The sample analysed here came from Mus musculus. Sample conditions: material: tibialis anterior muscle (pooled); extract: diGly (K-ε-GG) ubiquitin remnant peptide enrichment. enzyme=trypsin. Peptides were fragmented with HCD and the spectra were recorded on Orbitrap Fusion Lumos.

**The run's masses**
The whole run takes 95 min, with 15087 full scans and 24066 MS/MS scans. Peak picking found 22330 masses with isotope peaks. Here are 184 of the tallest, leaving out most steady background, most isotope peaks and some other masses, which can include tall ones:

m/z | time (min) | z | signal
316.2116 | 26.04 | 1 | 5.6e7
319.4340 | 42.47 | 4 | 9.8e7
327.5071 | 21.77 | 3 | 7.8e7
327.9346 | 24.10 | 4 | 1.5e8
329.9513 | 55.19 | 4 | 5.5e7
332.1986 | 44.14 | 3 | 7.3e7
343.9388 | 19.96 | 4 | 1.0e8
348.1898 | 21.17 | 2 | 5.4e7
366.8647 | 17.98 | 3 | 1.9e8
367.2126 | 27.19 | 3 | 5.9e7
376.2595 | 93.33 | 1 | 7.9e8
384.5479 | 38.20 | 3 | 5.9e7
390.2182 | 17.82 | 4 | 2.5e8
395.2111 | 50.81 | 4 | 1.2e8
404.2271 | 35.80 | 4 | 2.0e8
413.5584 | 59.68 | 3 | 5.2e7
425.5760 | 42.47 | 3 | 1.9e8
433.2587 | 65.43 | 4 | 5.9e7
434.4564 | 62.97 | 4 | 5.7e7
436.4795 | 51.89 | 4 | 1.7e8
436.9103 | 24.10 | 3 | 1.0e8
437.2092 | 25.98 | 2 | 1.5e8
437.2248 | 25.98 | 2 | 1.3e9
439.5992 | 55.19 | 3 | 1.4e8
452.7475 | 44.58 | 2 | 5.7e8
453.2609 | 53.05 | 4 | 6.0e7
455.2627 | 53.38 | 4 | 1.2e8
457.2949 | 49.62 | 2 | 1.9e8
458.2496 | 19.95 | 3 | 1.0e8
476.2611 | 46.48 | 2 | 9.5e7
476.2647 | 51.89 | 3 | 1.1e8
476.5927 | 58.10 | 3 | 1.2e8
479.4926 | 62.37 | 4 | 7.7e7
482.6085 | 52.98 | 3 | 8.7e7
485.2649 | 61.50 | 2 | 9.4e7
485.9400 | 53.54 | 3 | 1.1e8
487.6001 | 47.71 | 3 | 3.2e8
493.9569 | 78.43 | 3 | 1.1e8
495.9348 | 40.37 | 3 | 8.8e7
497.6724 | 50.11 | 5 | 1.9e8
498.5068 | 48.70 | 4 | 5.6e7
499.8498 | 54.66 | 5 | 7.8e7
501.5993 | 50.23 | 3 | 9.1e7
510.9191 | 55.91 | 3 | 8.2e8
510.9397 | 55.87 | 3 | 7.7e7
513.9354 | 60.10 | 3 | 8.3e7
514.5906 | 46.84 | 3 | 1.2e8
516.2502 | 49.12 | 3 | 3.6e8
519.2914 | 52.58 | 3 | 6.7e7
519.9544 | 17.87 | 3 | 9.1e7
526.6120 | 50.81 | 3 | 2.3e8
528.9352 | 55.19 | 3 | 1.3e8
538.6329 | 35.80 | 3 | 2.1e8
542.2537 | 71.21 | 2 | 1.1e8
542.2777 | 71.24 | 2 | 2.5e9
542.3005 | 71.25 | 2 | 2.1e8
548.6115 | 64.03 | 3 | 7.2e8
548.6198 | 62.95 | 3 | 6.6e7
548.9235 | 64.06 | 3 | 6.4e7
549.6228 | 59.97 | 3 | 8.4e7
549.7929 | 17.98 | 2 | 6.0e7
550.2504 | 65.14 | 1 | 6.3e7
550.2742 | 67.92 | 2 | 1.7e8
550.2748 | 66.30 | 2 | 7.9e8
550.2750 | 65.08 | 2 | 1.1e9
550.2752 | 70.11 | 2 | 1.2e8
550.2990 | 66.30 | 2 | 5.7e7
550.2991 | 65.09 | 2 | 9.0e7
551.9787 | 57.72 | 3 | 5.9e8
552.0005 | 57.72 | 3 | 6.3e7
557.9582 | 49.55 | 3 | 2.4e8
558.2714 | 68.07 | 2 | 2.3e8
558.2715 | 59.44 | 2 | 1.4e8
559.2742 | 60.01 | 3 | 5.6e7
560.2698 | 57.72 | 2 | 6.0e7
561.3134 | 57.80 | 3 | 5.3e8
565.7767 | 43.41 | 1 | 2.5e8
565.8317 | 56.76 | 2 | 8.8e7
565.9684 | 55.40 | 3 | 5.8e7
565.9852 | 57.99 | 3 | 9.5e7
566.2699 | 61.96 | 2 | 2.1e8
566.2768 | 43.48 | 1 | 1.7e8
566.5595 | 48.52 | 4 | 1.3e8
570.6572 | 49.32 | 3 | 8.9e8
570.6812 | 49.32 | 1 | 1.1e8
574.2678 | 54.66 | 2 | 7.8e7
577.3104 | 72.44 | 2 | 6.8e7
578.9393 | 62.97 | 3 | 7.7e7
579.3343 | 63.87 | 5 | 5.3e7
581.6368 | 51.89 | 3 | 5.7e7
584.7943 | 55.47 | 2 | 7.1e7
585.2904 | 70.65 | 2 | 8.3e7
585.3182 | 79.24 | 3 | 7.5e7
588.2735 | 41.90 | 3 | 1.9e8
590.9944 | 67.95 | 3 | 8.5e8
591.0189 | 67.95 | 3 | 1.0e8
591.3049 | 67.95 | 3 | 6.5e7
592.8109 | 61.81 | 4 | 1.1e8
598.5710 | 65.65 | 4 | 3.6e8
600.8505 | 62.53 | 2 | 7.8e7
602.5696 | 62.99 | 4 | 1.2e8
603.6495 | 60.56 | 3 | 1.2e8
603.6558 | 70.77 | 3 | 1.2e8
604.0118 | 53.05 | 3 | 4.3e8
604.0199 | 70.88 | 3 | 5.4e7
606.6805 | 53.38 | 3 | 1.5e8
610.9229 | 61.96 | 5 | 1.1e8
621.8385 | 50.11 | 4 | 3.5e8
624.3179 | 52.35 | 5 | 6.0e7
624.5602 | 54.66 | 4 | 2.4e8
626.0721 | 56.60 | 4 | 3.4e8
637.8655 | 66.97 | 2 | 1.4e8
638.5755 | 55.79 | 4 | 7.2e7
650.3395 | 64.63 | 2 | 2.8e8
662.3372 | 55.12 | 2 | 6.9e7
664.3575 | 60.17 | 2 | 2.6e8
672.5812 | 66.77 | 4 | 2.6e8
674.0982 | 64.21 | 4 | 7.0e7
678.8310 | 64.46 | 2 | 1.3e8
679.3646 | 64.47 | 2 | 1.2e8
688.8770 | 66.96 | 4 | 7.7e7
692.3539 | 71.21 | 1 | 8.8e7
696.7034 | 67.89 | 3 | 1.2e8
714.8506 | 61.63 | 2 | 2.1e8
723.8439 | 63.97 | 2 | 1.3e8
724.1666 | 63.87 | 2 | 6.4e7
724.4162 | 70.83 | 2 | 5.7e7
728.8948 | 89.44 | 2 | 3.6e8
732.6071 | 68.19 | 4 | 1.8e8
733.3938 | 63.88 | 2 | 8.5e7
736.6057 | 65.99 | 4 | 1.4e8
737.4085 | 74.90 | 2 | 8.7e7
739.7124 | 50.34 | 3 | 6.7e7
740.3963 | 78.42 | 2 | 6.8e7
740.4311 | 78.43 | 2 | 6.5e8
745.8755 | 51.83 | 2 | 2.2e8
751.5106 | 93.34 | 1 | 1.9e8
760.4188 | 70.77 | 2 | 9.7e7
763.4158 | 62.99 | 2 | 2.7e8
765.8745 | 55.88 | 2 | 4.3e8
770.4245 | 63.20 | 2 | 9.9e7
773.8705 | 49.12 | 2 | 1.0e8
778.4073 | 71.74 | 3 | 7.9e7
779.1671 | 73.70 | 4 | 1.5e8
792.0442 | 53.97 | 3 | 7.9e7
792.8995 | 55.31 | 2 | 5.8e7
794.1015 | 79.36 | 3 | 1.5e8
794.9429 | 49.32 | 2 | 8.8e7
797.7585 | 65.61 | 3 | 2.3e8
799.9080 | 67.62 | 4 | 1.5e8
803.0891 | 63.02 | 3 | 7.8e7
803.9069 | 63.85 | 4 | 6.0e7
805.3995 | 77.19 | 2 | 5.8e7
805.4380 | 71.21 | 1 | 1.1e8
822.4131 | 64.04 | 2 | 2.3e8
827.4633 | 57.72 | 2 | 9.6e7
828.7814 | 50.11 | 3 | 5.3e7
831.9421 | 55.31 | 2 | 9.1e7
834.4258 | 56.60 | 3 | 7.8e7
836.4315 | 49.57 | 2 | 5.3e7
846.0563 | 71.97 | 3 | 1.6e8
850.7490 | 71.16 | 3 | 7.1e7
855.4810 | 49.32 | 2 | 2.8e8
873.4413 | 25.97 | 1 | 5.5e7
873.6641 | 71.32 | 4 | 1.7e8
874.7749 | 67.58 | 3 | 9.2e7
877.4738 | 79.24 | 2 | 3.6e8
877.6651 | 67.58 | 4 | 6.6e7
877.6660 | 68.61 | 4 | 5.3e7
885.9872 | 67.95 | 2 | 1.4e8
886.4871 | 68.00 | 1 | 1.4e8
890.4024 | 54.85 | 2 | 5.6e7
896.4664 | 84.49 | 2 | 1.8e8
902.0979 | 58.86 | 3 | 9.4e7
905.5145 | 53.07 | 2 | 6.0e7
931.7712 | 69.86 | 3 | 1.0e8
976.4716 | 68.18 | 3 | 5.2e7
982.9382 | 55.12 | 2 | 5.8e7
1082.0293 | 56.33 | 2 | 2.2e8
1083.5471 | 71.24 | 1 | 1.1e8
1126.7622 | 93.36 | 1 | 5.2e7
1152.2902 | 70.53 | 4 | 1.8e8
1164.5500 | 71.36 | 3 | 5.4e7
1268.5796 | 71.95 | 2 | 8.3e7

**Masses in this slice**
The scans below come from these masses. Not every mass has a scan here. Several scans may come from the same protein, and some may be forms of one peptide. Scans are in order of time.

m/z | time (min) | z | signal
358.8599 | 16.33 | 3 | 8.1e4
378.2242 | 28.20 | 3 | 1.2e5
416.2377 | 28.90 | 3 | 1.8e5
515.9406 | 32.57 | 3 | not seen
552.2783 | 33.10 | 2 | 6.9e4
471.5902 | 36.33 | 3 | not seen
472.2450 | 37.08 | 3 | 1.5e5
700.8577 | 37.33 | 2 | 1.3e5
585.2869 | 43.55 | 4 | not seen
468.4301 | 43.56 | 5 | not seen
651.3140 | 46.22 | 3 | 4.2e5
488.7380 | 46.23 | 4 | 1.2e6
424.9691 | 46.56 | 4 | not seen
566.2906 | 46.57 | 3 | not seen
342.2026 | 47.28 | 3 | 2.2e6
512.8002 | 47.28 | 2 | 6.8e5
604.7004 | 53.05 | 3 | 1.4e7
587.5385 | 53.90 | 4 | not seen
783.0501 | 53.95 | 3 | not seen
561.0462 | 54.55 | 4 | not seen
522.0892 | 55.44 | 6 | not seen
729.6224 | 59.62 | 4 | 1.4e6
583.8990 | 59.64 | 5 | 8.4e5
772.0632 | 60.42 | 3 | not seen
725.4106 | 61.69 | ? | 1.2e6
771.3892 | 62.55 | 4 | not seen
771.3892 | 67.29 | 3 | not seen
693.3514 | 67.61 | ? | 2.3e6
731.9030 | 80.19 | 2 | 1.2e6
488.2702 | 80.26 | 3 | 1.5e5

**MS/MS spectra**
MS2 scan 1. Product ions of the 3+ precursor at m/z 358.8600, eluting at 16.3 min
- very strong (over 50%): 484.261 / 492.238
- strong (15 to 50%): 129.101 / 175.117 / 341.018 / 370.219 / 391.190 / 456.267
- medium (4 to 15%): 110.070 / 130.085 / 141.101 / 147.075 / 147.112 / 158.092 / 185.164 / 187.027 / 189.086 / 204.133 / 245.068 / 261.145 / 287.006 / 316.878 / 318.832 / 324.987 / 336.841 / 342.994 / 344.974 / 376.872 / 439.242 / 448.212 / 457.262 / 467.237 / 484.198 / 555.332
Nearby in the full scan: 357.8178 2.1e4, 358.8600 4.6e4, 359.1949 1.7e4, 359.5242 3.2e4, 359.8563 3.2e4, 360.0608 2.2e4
Candidate: RVNNVTSER
Probability: 99%
Peak annotations:
| m/z | ion |
|---|---|
| 158.092 | y1-NH3 |
| 175.117 | y1 |
| 189.086 | int. TS |
| 370.219 | b3 |
| 391.190 | y3 |
| 456.267 | a4 |
| 467.237 | b4-NH3 |
| 484.261 | b4 |
| 492.238 | y4 |

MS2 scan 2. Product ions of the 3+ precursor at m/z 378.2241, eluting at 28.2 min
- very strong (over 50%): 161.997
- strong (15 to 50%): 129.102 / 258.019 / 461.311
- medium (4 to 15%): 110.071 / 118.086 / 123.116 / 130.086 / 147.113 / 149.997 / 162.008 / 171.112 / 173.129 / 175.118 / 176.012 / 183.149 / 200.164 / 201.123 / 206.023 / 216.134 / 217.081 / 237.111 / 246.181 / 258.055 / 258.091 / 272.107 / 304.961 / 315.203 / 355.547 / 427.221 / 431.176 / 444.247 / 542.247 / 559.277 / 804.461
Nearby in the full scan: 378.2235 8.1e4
Candidate: KVTDDISKVK
Probability: 99%
Peak annotations:
| m/z | ion |
|---|---|
| 129.102 | y1-H2O |
| 130.086 | y1-NH3 |
| 147.113 | y1 |
| 246.181 | y2 |
| 315.203 | int. SKV |
| 427.221 | b4-NH3 |
| 431.176 | int. VTDD |
| 444.247 | b4 |
| 461.311 | y4 |
| 542.247 | b5-NH3 |
| 559.277 | b5 |
| 804.461 | y7 |

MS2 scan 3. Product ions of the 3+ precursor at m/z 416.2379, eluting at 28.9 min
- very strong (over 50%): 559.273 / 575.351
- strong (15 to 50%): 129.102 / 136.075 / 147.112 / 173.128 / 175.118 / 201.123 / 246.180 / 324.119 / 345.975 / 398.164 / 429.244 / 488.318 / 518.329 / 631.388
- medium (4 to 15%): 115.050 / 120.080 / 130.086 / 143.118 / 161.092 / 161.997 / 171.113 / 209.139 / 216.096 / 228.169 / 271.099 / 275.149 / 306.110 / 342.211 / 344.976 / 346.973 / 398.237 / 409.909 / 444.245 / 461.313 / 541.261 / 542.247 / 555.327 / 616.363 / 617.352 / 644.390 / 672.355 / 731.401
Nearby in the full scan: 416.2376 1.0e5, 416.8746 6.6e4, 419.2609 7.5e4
Compared with scan 2, the neutral mass is about 114.04 Da heavier. Shared peaks include that scan's b4, b5, y1 and y2. Moved by the same mass: scan 2's y4 to 575.351.
Candidate: KVTDDISK[+114.0429]VK
Probability: 99%
Peak annotations:
| m/z | ion |
|---|---|
| 129.102 | y1-H2O |
| 130.086 | y1-NH3 |
| 147.112 | y1 |
| 228.169 | b2 |
| 246.180 | y2 |
| 429.244 | int. SK[+114.0429]V |
| 444.245 | b4 |
| 488.318 | y3 |
| 541.261 | b5-H2O |
| 542.247 | b5-NH3 |
| 559.273 | b5 |
| 575.351 | y4 |
| 672.355 | b6 |

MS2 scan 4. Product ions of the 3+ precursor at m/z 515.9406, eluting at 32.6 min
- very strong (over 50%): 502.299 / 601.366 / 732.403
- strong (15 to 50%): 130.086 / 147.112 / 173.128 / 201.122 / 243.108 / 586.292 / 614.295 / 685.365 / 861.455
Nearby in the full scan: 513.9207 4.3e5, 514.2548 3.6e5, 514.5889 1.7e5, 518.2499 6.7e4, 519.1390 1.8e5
Candidate: VTK[+114.0429]NQEMVNQIK
Probability: 99%
Peak annotations:
| m/z | ion |
|---|---|
| 130.086 | y1-NH3 |
| 147.112 | y1 |
| 173.128 | a2 |
| 201.122 | b2 |
| 243.108 | int. NQ |
| 502.299 | y4 |
| 586.292 | int. TK[+114.0429]NQ |
| 601.366 | y5 |
| 685.365 | b5 |
| 732.403 | y6 |
| 861.455 | y7 |

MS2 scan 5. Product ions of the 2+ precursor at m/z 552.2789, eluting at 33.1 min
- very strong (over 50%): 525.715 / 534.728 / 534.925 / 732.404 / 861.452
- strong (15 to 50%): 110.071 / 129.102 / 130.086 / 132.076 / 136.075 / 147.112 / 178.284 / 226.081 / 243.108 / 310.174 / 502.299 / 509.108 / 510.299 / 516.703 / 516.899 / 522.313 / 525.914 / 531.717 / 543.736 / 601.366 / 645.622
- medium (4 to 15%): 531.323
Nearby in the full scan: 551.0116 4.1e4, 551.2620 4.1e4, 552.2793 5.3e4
Relative to scan 4, the neutral mass is about 442.26 Da lighter. The peaks in common include scan 4's y1, y4, y5, y6 and y7. Shifted by that mass: scan 4's b5 to 243.108 (b2 here).
Candidate: NQEMVNQIK
Probability: 99%
Peak annotations:
| m/z | ion |
|---|---|
| 129.102 | y1-H2O |
| 130.086 | y1-NH3 |
| 147.112 | y1 |
| 226.081 | b2-NH3 |
| 243.108 | b2 |
| 502.299 | y4 |
| 601.366 | y5 |
| 732.404 | y6 |
| 861.452 | y7 |

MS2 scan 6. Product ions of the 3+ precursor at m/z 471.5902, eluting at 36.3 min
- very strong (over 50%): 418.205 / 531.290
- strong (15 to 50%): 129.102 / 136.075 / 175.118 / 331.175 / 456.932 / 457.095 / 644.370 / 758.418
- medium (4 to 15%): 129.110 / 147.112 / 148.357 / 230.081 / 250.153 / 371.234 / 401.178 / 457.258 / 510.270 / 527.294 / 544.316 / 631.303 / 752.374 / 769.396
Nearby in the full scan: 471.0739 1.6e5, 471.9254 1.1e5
Candidate: VK[+114.0429]NAQNLLNER
Probability: 99%
Peak annotations:
| m/z | ion |
|---|---|
| 175.118 | y1 |
| 401.178 | y3-NH3 |
| 418.205 | y3 |
| 510.270 | b4-NH3 |
| 527.294 | b4 |
| 531.290 | y4 |
| 644.370 | y5 |
| 752.374 | b6-NH3 |
| 758.418 | y6 |
| 769.396 | b6 |

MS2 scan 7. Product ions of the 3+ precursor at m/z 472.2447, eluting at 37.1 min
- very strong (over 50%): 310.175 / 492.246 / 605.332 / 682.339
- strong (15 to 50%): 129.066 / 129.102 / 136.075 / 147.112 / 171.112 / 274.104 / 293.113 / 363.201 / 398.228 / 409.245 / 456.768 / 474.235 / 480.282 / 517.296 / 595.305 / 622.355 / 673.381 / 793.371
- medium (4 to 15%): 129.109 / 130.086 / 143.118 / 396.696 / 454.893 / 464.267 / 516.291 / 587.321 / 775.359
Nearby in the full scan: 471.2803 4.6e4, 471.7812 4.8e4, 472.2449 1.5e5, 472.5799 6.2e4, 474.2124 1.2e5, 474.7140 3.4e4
Candidate: KAYELQSDAVYK
Probability: 99%
Peak annotations:
| m/z | ion |
|---|---|
| 129.102 | y1-H2O |
| 130.086 | y1-NH3 |
| 136.075 | immonium Y |
| 143.118 | int. AV-CO |
| 147.112 | y1 |
| 171.112 | int. AV |
| 274.104 | int. SDA |
| 293.113 | int. YE |
| 310.175 | y2 |
| 363.201 | b3 |
| 396.696 | y7-H2O++ |
| 409.245 | y3 |
| 474.235 | b4-H2O |
| 480.282 | y4 |
| 492.246 | b4 |
| 587.321 | b5-H2O |
| 595.305 | y5 |
| 605.332 | b5 |
| 682.339 | y6 |
| 793.371 | y7-NH3 |

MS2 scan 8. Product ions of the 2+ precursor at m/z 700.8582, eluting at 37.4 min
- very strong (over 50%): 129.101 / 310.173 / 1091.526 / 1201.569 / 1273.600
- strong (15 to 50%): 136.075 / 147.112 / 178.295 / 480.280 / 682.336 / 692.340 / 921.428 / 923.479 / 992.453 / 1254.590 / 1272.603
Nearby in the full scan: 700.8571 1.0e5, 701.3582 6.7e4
Candidate: KAYDLQSDAVYK
Probability: 99%
Peak annotations:
| m/z | ion |
|---|---|
| 129.101 | y1-H2O |
| 136.075 | immonium Y |
| 147.112 | y1 |
| 310.173 | y2 |
| 480.280 | y4 |
| 682.336 | y6 |
| 692.340 | parent-NH3++ |
| 921.428 | b8 |
| 923.479 | y8 |
| 992.453 | b9 |
| 1091.526 | b10 |
| 1201.569 | y10 |
| 1254.590 | b11 |
| 1272.603 | y11 |
| 1273.600 | y11 iso1 |

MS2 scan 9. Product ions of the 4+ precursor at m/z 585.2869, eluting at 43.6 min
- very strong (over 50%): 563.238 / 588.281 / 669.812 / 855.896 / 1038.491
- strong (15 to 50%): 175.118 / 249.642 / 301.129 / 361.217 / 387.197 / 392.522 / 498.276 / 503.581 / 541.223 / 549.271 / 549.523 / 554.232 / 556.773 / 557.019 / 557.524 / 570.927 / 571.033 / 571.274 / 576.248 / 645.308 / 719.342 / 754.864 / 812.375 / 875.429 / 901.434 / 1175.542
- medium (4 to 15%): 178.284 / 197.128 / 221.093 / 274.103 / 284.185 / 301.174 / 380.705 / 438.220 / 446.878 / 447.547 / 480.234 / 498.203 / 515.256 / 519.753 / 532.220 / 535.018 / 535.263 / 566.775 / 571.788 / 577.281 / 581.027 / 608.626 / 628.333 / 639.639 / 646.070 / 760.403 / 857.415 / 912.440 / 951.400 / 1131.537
Candidate: SGK[+114.0429]QLSDAVYHYDYVHSVR
Probability: 99%
Peak annotations:
| m/z | ion |
|---|---|
| 175.118 | y1 |
| 249.642 | y4++ |
| 274.103 | int. SDA |
| 301.129 | int. YH |
| 361.217 | y3 |
| 380.705 | y6++ |
| 387.197 | b3 |
| 392.522 | y9+++ |
| 438.220 | y7++ |
| 446.878 | y10+++ |
| 498.276 | y4 |
| 503.581 | y12+++ |
| 515.256 | b4 |
| 519.753 | y8++ |
| 541.223 | int. YDYV |
| 549.271 | y17++++ |
| 549.523 | y17++++ iso1 |
| 570.927 | y14+++ |
| 581.027 | parent-NH3++++ |
| 588.281 | y9++ |
| 608.626 | y15+++ |
| 628.333 | b5 |
| 669.812 | y10++ |
| 719.342 | y11++ |
| 754.864 | y12++ |
| 760.403 | y6 |
| 812.375 | y13++ |
| 855.896 | y14++ |
| 857.415 | y7-H2O |
| 875.429 | y7 |
| 901.434 | b8 |
| 912.440 | y15++ |
| 1038.491 | y8 |
| 1175.542 | y9 |

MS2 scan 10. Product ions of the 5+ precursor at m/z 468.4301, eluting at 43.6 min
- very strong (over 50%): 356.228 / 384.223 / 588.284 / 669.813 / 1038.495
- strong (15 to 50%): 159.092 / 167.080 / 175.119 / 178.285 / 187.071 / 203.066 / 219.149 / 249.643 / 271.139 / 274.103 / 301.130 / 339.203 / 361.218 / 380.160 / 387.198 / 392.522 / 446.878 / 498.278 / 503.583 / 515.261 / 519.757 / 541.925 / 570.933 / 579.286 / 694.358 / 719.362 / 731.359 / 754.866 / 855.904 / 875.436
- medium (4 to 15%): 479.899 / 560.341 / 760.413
Same neutral mass as scan 9, in a different charge state and at about the same time. Recurring here: scan 9's y9++, y9+++, y10++, y10+++, y12++, y12+++, y14++ and y14+++.
Candidate: SGK[+114.0429]QLSDAVYHYDYVHSVR
Probability: 99%
Peak annotations:
| m/z | ion |
|---|---|
| 175.119 | y1 |
| 187.071 | int. DA |
| 203.066 | int. SD |
| 249.643 | y4++ |
| 274.103 | int. SDA |
| 301.130 | int. YH |
| 361.218 | y3 |
| 387.198 | b3 |
| 392.522 | y9+++ |
| 446.878 | y10+++ |
| 479.899 | y11+++ |
| 498.278 | y4 |
| 503.583 | y12+++ |
| 515.261 | b4 |
| 519.757 | y8++ |
| 541.925 | y13+++ |
| 570.933 | y14+++ |
| 579.286 | y9-H2O++ |
| 588.284 | y9++ |
| 669.813 | y10++ |
| 719.362 | y11++ |
| 754.866 | y12++ |
| 760.413 | y6 |
| 855.904 | y14++ |
| 875.436 | y7 |
| 1038.495 | y8 |

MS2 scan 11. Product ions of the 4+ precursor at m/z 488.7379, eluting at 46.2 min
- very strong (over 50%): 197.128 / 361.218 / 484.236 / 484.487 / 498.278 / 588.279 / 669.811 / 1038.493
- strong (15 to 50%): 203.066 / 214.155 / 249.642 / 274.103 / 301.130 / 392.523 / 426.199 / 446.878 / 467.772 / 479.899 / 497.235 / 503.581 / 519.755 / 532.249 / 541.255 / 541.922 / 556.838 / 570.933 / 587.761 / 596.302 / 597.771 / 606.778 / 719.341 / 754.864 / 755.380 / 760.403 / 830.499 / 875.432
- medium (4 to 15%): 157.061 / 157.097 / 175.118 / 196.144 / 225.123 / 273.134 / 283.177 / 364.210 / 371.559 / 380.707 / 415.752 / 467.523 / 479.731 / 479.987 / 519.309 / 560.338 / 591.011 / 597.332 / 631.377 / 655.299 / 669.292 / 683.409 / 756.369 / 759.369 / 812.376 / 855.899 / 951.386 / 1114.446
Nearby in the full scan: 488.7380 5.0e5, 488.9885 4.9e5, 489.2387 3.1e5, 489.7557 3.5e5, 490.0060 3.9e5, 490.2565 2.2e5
Compared with scan 10, this peptide measures about 386.19 Da lighter. Shared peaks include that scan's y10++, y10+++, y11+++, y12++, y12+++, y13+++, y14++ and y14+++.
Candidate: QLSDAVYHYDYVHSVR
Probability: 99%
Peak annotations:
| m/z | ion |
|---|---|
| 175.118 | y1 |
| 203.066 | int. SD |
| 214.155 | a2 |
| 225.123 | b2-NH3 |
| 249.642 | y4++ |
| 273.134 | int. YH-CO |
| 274.103 | int. SDA |
| 301.130 | int. YH |
| 361.218 | y3 |
| 380.707 | y6++ |
| 392.523 | y9+++ |
| 426.199 | b4-H2O |
| 446.878 | y10+++ |
| 479.899 | y11+++ |
| 484.236 | parent-H2O++++ |
| 484.487 | parent-NH3++++ |
| 497.235 | b5-H2O |
| 498.278 | y4 |
| 503.581 | y12+++ |
| 519.755 | y8++ |
| 541.922 | y13+++ |
| 570.933 | y14+++ |
| 587.761 | b10-H2O++ |
| 588.279 | y9++ |
| 596.302 | b6-H2O |
| 669.292 | b11-H2O++ |
| 669.811 | y10++ |
| 719.341 | y11++ |
| 754.864 | y12++ |
| 759.369 | b7-H2O |
| 760.403 | y6 |
| 812.376 | y13++ |
| 855.899 | y14++ |
| 875.432 | y7 |
| 1038.493 | y8 |

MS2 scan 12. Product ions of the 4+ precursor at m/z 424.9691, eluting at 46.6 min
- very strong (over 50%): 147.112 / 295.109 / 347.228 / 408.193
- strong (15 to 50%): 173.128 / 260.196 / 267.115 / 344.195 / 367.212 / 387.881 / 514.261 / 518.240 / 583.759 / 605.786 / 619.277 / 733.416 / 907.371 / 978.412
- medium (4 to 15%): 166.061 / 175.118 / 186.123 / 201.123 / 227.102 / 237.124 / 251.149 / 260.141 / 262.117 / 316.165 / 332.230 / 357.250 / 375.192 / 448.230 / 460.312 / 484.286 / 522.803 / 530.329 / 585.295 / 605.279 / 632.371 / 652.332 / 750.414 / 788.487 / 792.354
Candidate: MKDYDLREDAISIK
Probability: 99%
Peak annotations:
| m/z | ion |
|---|---|
| 147.112 | y1 |
| 260.141 | b2 |
| 260.196 | y2 |
| 347.228 | y3 |
| 460.312 | y4 |
| 514.261 | int. DLRE |
| 522.803 | y9++ |
| 583.759 | b9++ |
| 619.277 | b10++ |

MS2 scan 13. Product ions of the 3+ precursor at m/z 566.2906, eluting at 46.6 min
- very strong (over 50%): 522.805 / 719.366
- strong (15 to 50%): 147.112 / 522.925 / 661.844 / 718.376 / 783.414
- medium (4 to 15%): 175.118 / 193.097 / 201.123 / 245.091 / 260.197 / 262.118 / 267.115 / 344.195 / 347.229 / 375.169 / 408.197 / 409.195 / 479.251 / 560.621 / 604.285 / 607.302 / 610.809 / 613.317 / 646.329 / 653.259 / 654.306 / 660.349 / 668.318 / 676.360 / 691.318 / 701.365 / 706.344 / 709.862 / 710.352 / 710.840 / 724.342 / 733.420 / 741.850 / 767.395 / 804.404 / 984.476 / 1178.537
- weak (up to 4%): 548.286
Same neutral mass as scan 12, at another charge and at about the same time. The peaks in common include that scan's y1, y2, y3 and y9++.
Candidate: MKDYDLREDAISIK
Probability: 99%
Peak annotations:
| m/z | ion |
|---|---|
| 147.112 | y1 |
| 201.123 | int. IS |
| 260.197 | y2 |
| 347.229 | y3 |
| 375.169 | b3 |
| 522.805 | y9++ |
| 548.286 | int. YDLR |
| 560.621 | parent-NH3+++ |
| 653.259 | b5 |
| 661.844 | y11++ |
| 710.352 | y12-H2O++ |
| 719.366 | y12++ |
| 783.414 | y13++ |

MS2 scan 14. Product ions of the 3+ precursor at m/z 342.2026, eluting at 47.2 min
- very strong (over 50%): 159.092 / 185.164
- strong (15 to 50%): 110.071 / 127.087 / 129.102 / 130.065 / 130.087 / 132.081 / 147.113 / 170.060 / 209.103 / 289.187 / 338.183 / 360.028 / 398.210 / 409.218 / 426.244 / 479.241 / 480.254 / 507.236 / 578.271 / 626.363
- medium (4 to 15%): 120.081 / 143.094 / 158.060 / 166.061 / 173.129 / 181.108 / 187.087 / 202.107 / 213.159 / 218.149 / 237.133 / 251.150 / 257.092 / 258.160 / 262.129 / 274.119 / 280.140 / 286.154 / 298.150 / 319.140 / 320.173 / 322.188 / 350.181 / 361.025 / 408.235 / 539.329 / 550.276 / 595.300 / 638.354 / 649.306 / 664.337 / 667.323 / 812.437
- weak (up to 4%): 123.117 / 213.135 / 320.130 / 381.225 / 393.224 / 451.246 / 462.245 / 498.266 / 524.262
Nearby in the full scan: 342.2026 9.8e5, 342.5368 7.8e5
Candidate: LVWSIHAAK
Probability: 99%
Peak annotations:
| m/z | ion |
|---|---|
| 110.071 | immonium H |
| 129.102 | y1-H2O |
| 130.087 | y1-NH3 |
| 147.113 | y1 |
| 159.092 | immonium W |
| 181.108 | int. HA-CO |
| 185.164 | a2 |
| 209.103 | int. HA |
| 213.159 | b2 |
| 218.149 | y2 |
| 251.150 | int. IH |
| 258.160 | int. VW-CO |
| 274.119 | int. WS |
| 280.140 | int. HAA |
| 286.154 | int. VW |
| 289.187 | y3 |
| 320.173 | int. SIH-H2O |
| 322.188 | int. IHA |
| 338.183 | int. SIH |
| 381.225 | b3-H2O |
| 393.224 | int. IHAA |
| 398.210 | y7-NH3++ |
| 408.235 | y4-H2O |
| 409.218 | y4-NH3 |
| 426.244 | y4 |
| 524.262 | int. WSIH |
| 539.329 | y5 |
| 626.363 | y6 |
| 812.437 | y7 |

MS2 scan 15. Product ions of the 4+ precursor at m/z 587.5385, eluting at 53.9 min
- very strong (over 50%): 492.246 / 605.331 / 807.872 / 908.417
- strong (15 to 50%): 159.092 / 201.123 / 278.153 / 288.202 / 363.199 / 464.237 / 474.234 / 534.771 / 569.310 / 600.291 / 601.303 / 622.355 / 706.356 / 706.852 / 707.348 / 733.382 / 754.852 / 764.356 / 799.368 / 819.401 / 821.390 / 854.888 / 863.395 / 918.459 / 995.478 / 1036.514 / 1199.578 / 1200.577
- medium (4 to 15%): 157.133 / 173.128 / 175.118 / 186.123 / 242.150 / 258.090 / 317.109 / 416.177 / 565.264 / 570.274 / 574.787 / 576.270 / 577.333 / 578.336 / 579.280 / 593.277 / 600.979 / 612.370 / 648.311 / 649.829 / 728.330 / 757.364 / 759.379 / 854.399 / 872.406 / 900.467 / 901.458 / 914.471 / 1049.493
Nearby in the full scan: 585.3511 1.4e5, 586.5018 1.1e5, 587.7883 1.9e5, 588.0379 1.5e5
Candidate: KAYELQSDNVYKSDLEWMK
Probability: 99%
Peak annotations:
| m/z | ion |
|---|---|
| 159.092 | immonium W |
| 242.150 | int. LQ |
| 278.153 | y2 |
| 317.109 | int. SDN |
| 363.199 | b3 |
| 416.177 | int. SDNV |
| 464.237 | y3 |
| 474.234 | b4-H2O |
| 492.246 | b4 |
| 574.787 | b10++ |
| 577.333 | a5 |
| 593.277 | y4 |
| 600.291 | y9++ |
| 605.331 | b5 |
| 649.829 | y10++ |
| 706.356 | y5 |
| 706.852 | y11++ |
| 707.348 | y11++ iso1 |
| 733.382 | b6 |
| 764.356 | y12++ |
| 799.368 | y13-NH3++ |
| 807.872 | y13++ |
| 821.390 | y6 |
| 863.395 | y14-NH3++ |
| 908.417 | y7 |
| 1036.514 | y8 |
| 1049.493 | b9 |
| 1199.578 | y9 |
| 1200.577 | y9 iso1 |

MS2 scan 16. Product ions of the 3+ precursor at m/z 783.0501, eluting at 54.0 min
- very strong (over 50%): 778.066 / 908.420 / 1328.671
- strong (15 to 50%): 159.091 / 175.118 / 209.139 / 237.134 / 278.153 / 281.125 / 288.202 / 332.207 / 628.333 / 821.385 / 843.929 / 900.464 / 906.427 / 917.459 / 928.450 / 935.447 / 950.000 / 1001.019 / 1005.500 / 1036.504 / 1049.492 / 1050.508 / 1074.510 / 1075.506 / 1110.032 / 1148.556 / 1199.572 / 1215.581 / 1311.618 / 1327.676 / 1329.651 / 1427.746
Same neutral mass as scan 15, at another charge and at about the same time. Recurring here: that scan's b9, y2, y6, y7, y8 and y9.
Candidate: KAYELQSDNVYKSDLEWMK
Probability: 99%
Peak annotations:
| m/z | ion |
|---|---|
| 159.091 | immonium W |
| 278.153 | y2 |
| 821.385 | y6 |
| 908.420 | y7 |
| 928.450 | y15++ |
| 935.447 | b8 |
| 1036.504 | y8 |
| 1049.492 | b9 |
| 1074.510 | y17++ |
| 1110.032 | y18++ |
| 1148.556 | b10 |
| 1199.572 | y9 |
| 1311.618 | b11 |

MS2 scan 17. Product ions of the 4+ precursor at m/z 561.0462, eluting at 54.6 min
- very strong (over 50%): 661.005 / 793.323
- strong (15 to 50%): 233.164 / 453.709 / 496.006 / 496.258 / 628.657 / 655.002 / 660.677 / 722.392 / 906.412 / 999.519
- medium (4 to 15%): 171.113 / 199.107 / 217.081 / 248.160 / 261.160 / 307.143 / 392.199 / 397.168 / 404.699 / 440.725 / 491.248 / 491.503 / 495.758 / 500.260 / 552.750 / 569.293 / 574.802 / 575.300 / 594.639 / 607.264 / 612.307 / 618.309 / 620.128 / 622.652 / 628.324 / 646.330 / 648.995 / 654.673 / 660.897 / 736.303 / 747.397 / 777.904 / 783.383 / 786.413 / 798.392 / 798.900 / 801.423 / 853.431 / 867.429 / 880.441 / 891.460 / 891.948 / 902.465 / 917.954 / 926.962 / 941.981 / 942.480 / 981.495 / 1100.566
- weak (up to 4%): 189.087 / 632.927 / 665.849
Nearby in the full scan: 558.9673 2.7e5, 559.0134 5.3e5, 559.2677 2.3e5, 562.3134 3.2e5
Candidate: FLPTGYRLPVDTPHFNHTK isolated at M+1
Probability: 90%
Peak annotations:
| m/z | ion |
|---|---|
| 233.164 | a2 |
| 248.160 | y2 |
| 261.160 | b2 |
| 392.199 | y6++ |
| 440.725 | y7++ |
| 491.248 | y8++ |
| 495.758 | y17++++ |
| 496.006 | y17++++ iso1 |
| 496.258 | y17++++ iso2 |
| 594.639 | y15+++ |
| 628.324 | y16+++ |
| 628.657 | y16+++ iso1 |
| 646.330 | y5 |
| 660.677 | y17+++ |
| 661.005 | y17+++ iso1 |
| 747.397 | parent+++ |
| 783.383 | y6 |
| 880.441 | y7 |
| 891.460 | y15++ |
| 941.981 | y16++ |
| 942.480 | y16++ iso1 |
| 981.495 | y8 |

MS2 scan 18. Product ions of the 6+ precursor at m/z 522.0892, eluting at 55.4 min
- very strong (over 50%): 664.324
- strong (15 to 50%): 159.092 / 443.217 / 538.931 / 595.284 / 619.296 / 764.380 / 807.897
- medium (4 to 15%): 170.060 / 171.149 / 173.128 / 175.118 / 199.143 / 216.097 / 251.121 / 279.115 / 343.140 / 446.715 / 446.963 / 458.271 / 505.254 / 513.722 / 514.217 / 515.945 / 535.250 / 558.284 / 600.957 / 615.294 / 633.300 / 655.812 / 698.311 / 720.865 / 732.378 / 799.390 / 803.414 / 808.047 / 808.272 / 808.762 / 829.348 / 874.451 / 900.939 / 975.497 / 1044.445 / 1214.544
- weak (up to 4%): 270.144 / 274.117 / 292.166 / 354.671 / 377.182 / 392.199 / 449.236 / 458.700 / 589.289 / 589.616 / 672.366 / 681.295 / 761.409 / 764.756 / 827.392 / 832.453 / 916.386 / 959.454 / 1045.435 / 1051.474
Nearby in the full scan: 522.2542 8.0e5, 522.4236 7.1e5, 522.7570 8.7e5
Candidate: YKENYMSQLGIWSSIPDRPEHFHHR
Probability: 99%
Peak annotations:
| m/z | ion |
|---|---|
| 159.092 | immonium W |
| 175.118 | y1 |
| 216.097 | int. SQ |
| 274.117 | int. WS |
| 292.166 | b2 |
| 443.217 | y10+++ |
| 449.236 | y3 |
| 458.700 | b7++ |
| 513.722 | b8-H2O++ |
| 514.217 | b8-NH3++ |
| 535.250 | b4 |
| 538.931 | y13+++ |
| 558.284 | y8++ |
| 595.284 | int. PDRPE |
| 600.957 | y14+++ |
| 655.812 | b11-NH3++ |
| 664.324 | b11++ |
| 681.295 | b5-NH3 |
| 698.311 | b5 |
| 720.865 | y11++ |
| 764.380 | y12++ |
| 799.390 | y13-NH3++ |
| 807.897 | y13++ |
| 829.348 | b6 |
| 900.939 | b15++ |
| 916.386 | b7 |
| 959.454 | y7 |
| 1044.445 | b8 |
| 1214.544 | b10 |
Likely co-fragmented peptide: VVVAGYTAALNC[+57.0215]AVR [z=3] - b2 199.143, y4 505.254, y5 619.296, y6 732.378, y7 803.414, b9 832.453, y8 874.451, y9 975.497

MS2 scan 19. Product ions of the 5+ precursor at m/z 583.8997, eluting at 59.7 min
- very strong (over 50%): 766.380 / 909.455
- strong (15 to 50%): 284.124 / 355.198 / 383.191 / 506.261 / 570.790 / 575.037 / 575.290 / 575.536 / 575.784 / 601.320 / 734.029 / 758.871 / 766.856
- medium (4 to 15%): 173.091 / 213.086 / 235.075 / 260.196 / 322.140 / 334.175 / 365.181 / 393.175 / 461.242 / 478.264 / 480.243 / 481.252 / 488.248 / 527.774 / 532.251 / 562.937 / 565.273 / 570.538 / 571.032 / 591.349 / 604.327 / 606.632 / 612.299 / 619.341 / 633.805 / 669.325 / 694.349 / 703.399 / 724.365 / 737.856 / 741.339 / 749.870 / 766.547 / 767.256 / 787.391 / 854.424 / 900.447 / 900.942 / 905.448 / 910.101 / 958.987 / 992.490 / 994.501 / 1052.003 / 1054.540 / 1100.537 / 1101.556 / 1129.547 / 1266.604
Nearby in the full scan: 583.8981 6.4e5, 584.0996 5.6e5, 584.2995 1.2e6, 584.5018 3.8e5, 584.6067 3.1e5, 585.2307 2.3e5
Candidate: ATGYILPPDAVPFVHAHHSSDVQSELK
Probability: 99%
Peak annotations:
| m/z | ion |
|---|---|
| 173.091 | b2 |
| 213.086 | int. PD |
| 260.196 | y2 |
| 284.124 | int. PDA |
| 322.140 | int. TGY |
| 334.175 | int. GYI |
| 365.181 | a4 |
| 383.191 | int. PDAV |
| 393.175 | b4 |
| 478.264 | a5 |
| 480.243 | int. PPDAV |
| 481.252 | int. PFVH |
| 488.248 | b5-H2O |
| 506.261 | b5 |
| 565.273 | y10++ |
| 591.349 | a6 |
| 604.327 | y5 |
| 606.632 | y16+++ |
| 619.341 | b6 |
| 633.805 | y11++ |
| 669.325 | y12++ |
| 703.399 | y6 |
| 734.029 | y20+++ |
| 737.856 | y13++ |
| 766.380 | y21+++ |
| 787.391 | y14++ |
| 900.447 | y16-H2O++ |
| 900.942 | y16-NH3++ |
| 905.448 | y8 |
| 909.455 | y16++ |
| 958.987 | y17++ |
| 992.490 | y9 |
| 994.501 | y18++ |
| 1052.003 | y19++ |
| 1100.537 | y20++ |
| 1129.547 | y10 |
| 1266.604 | y11 |
Likely co-fragmented peptide: SM[+15.9949]EWFTVIEHYHR [z=3] - b2 235.075, y4 612.299, y5 741.339, y6 854.424, y8 1054.540

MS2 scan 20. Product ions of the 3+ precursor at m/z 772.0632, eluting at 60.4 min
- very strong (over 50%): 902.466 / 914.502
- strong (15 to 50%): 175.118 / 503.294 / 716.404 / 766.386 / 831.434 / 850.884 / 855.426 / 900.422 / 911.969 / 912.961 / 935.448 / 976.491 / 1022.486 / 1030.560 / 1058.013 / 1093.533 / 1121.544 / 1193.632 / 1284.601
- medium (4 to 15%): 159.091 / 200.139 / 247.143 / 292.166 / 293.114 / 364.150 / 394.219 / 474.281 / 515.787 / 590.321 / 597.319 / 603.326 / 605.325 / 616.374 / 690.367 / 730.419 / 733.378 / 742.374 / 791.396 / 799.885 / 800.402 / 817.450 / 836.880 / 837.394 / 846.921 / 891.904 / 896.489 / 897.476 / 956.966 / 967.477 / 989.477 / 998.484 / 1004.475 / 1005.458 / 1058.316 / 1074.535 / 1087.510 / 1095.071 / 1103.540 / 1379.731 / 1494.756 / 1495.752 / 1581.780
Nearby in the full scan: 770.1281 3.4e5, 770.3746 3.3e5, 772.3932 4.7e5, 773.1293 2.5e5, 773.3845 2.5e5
Candidate: KAYELQSDSVYKADLEWLR
Probability: 99%
Peak annotations:
| m/z | ion |
|---|---|
| 159.091 | immonium W |
| 175.118 | y1 |
| 200.139 | b2 |
| 292.166 | int. YK |
| 293.114 | int. YE |
| 364.150 | int. AYE |
| 474.281 | y3 |
| 515.787 | y8++ |
| 597.319 | y9++ |
| 603.326 | y4 |
| 605.325 | b5 |
| 690.367 | y11++ |
| 716.404 | y5 |
| 733.378 | b6 |
| 742.374 | b13++ |
| 766.386 | parent-NH3+++ |
| 791.396 | y13++ |
| 799.885 | b14++ |
| 831.434 | y6 |
| 846.921 | y14-NH3++ |
| 855.426 | y14++ |
| 902.466 | y7 |
| 911.969 | y15++ |
| 935.448 | b8 |
| 967.477 | y16-H2O++ |
| 976.491 | y16++ |
| 1004.475 | b9-H2O |
| 1005.458 | b9-NH3 |
| 1022.486 | b9 |
| 1030.560 | y8 |
| 1058.013 | y17++ |
| 1093.533 | y18++ |
| 1103.540 | b10-H2O |
| 1121.544 | b10 |
| 1193.632 | y9 |
| 1284.601 | b11 |
| 1379.731 | y11 |
| 1494.756 | y12 |
| 1495.752 | y12 iso1 |
| 1581.780 | y13 |

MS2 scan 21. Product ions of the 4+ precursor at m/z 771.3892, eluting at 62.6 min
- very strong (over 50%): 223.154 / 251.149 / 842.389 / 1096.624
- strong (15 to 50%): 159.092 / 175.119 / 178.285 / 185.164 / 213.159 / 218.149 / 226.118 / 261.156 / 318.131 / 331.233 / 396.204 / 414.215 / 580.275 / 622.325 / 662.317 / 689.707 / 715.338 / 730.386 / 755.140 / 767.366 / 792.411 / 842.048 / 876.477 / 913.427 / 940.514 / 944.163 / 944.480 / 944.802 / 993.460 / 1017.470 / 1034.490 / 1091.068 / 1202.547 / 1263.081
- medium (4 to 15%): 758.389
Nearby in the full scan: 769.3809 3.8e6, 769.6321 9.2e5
Candidate: HLYTEAWDADKASIHVM[+15.9949]PDTPEILLAK isolated at M+2
Probability: 80%
Next best: HLYTEAW[+15.9949]DADKASIHVMPDTPEILLAK isolated at M+2, 5%
The fragments leave the site open.
Peak annotations under the best match:
| m/z | ion |
|---|---|
| 159.092 | immonium W |
| 218.149 | y2 |
| 223.154 | a2 |
| 251.149 | b2 |
| 331.233 | y3 |
| 396.204 | b3-H2O |
| 414.215 | b3 |
| 580.275 | b15+++ |
| 622.325 | y11++ |
| 662.317 | b17+++ |
| 715.338 | b6 |
| 842.048 | b22+++ |
| 842.389 | b22+++ iso1 |
| 1096.624 | y10 |

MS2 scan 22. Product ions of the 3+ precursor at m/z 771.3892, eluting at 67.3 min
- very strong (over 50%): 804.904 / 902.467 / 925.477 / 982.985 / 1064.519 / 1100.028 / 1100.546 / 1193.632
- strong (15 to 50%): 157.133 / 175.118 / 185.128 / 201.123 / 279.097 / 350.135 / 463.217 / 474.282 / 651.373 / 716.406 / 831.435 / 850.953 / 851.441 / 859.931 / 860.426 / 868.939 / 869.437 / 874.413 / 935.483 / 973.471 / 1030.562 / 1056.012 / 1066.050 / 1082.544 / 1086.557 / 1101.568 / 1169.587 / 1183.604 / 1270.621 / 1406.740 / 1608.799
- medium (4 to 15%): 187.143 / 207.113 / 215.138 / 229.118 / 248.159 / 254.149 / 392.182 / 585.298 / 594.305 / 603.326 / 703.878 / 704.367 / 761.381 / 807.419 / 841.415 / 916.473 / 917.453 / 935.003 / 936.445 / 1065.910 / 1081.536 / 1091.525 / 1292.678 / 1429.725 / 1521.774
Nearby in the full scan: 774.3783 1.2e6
Candidate: IAYDLQSDNVYKADLEWLR
Probability: 99%
Peak annotations:
| m/z | ion |
|---|---|
| 157.133 | a2 |
| 175.118 | y1 |
| 185.128 | b2 |
| 201.123 | int. DL-CO |
| 229.118 | int. DL |
| 279.097 | int. YD |
| 350.135 | int. AYD |
| 392.182 | int. YDL |
| 463.217 | b4 |
| 474.282 | y3 |
| 603.326 | y4 |
| 703.878 | y11++ |
| 704.367 | b6 |
| 716.406 | y5 |
| 761.381 | y12++ |
| 804.904 | y13++ |
| 831.435 | y6 |
| 859.931 | y14-H2O++ |
| 860.426 | y14-NH3++ |
| 868.939 | y14++ |
| 869.437 | y14++ iso1 |
| 902.467 | y7 |
| 916.473 | y15-H2O++ |
| 925.477 | y15++ |
| 982.985 | y16++ |
| 1030.562 | y8 |
| 1056.012 | y17-NH3++ |
| 1064.519 | y17++ |
| 1091.525 | y18-NH3++ |
| 1100.028 | y18++ |
| 1193.632 | y9 |
| 1292.678 | y10 |
| 1406.740 | y11 |
| 1521.774 | y12 |
| 1608.799 | y13 |

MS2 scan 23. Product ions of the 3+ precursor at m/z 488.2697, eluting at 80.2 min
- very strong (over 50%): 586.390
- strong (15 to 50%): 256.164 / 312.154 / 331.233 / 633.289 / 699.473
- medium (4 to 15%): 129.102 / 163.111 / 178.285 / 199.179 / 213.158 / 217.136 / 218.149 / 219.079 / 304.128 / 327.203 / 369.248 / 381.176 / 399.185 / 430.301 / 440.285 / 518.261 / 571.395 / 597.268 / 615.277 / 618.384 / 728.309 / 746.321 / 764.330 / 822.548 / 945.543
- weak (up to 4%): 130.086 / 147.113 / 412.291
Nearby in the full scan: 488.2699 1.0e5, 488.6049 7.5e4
Candidate: FSSPVDMLGVVLAK
Probability: 99%
Peak annotations:
| m/z | ion |
|---|---|
| 129.102 | y1-H2O |
| 130.086 | y1-NH3 |
| 147.113 | y1 |
| 213.158 | int. VL |
| 218.149 | y2 |
| 256.164 | int. GVV |
| 304.128 | b3-H2O |
| 312.154 | int. PVD |
| 331.233 | y3 |
| 369.248 | int. LGVV |
| 399.185 | int. SPVD |
| 412.291 | y4-H2O |
| 430.301 | y4 |
| 518.261 | b5 |
| 586.390 | y6 |
| 615.277 | b6-H2O |
| 633.289 | b6 |
| 699.473 | y7 |
| 746.321 | b7-H2O |
| 764.330 | b7 |
| 945.543 | y9 |

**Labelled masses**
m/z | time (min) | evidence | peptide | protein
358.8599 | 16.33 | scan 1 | RVNNVTSER | Neb
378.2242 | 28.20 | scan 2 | KVTDDISKVK | Neb
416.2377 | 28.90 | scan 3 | KVTDDISK[+114.0429]VK | Neb
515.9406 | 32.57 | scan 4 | VTK[+114.0429]NQEMVNQIK | Neb
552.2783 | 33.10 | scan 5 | NQEMVNQIK | Neb
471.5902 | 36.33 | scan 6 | VK[+114.0429]NAQNLLNER | Neb
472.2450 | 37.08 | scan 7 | KAYELQSDAVYK | Neb
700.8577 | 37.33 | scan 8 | KAYDLQSDAVYK | Neb
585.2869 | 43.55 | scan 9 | SGK[+114.0429]QLSDAVYHYDYVHSVR | Neb
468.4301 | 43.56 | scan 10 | SGK[+114.0429]QLSDAVYHYDYVHSVR | Neb
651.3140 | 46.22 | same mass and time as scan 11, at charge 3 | QLSDAVYHYDYVHSVR | Neb
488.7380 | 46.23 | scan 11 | QLSDAVYHYDYVHSVR | Neb
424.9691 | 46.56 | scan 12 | MKDYDLREDAISIK | Neb
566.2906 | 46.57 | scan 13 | MKDYDLREDAISIK | Neb
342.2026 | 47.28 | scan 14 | LVWSIHAAK | Neb
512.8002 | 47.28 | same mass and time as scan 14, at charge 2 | LVWSIHAAK | Neb
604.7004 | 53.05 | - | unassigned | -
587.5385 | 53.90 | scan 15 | KAYELQSDNVYKSDLEWMK | Neb
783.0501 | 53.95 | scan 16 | KAYELQSDNVYKSDLEWMK | Neb
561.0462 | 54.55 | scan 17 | FLPTGYRLPVDTPHFNHTK isolated at M+1 | Neb
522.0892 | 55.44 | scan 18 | YKENYMSQLGIWSSIPDRPEHFHHR | Neb
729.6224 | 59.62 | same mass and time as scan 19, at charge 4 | ATGYILPPDAVPFVHAHHSSDVQSELK | Neb
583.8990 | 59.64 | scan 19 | ATGYILPPDAVPFVHAHHSSDVQSELK | Neb
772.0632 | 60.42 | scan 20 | KAYELQSDSVYKADLEWLR | Neb
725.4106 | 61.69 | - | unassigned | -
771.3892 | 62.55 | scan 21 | HLYTEAWDADKASIHVM[+15.9949]PDTPEILLAK isolated at M+2 (site uncertain) | Neb
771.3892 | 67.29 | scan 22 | IAYDLQSDNVYKADLEWLR | Neb
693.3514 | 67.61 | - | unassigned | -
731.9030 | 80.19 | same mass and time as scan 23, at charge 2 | FSSPVDMLGVVLAK | Neb
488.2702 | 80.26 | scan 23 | FSSPVDMLGVVLAK | Neb

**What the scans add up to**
- Scans 1, 2, 3, 4, 5, 6, 7, 8, 9, 10, 11, 12, 13, 14, 15, 16, 17, 18, 19, 20, 21, 22 and 23: 19 peptides of Nebulin (Neb, A0A571BF58). These scans cover residues 3855-3866, 3931-3957, 3977-3990, 4053-4066, 4098-4116, 4270-4278, 4341-4359, 4374-4384, 4826-4837, 4947-4973, 5068-5086, 5101-5112, 5629-5647, 5680-5698, 5735-5743 and 6015-6049 of its 7523 residues.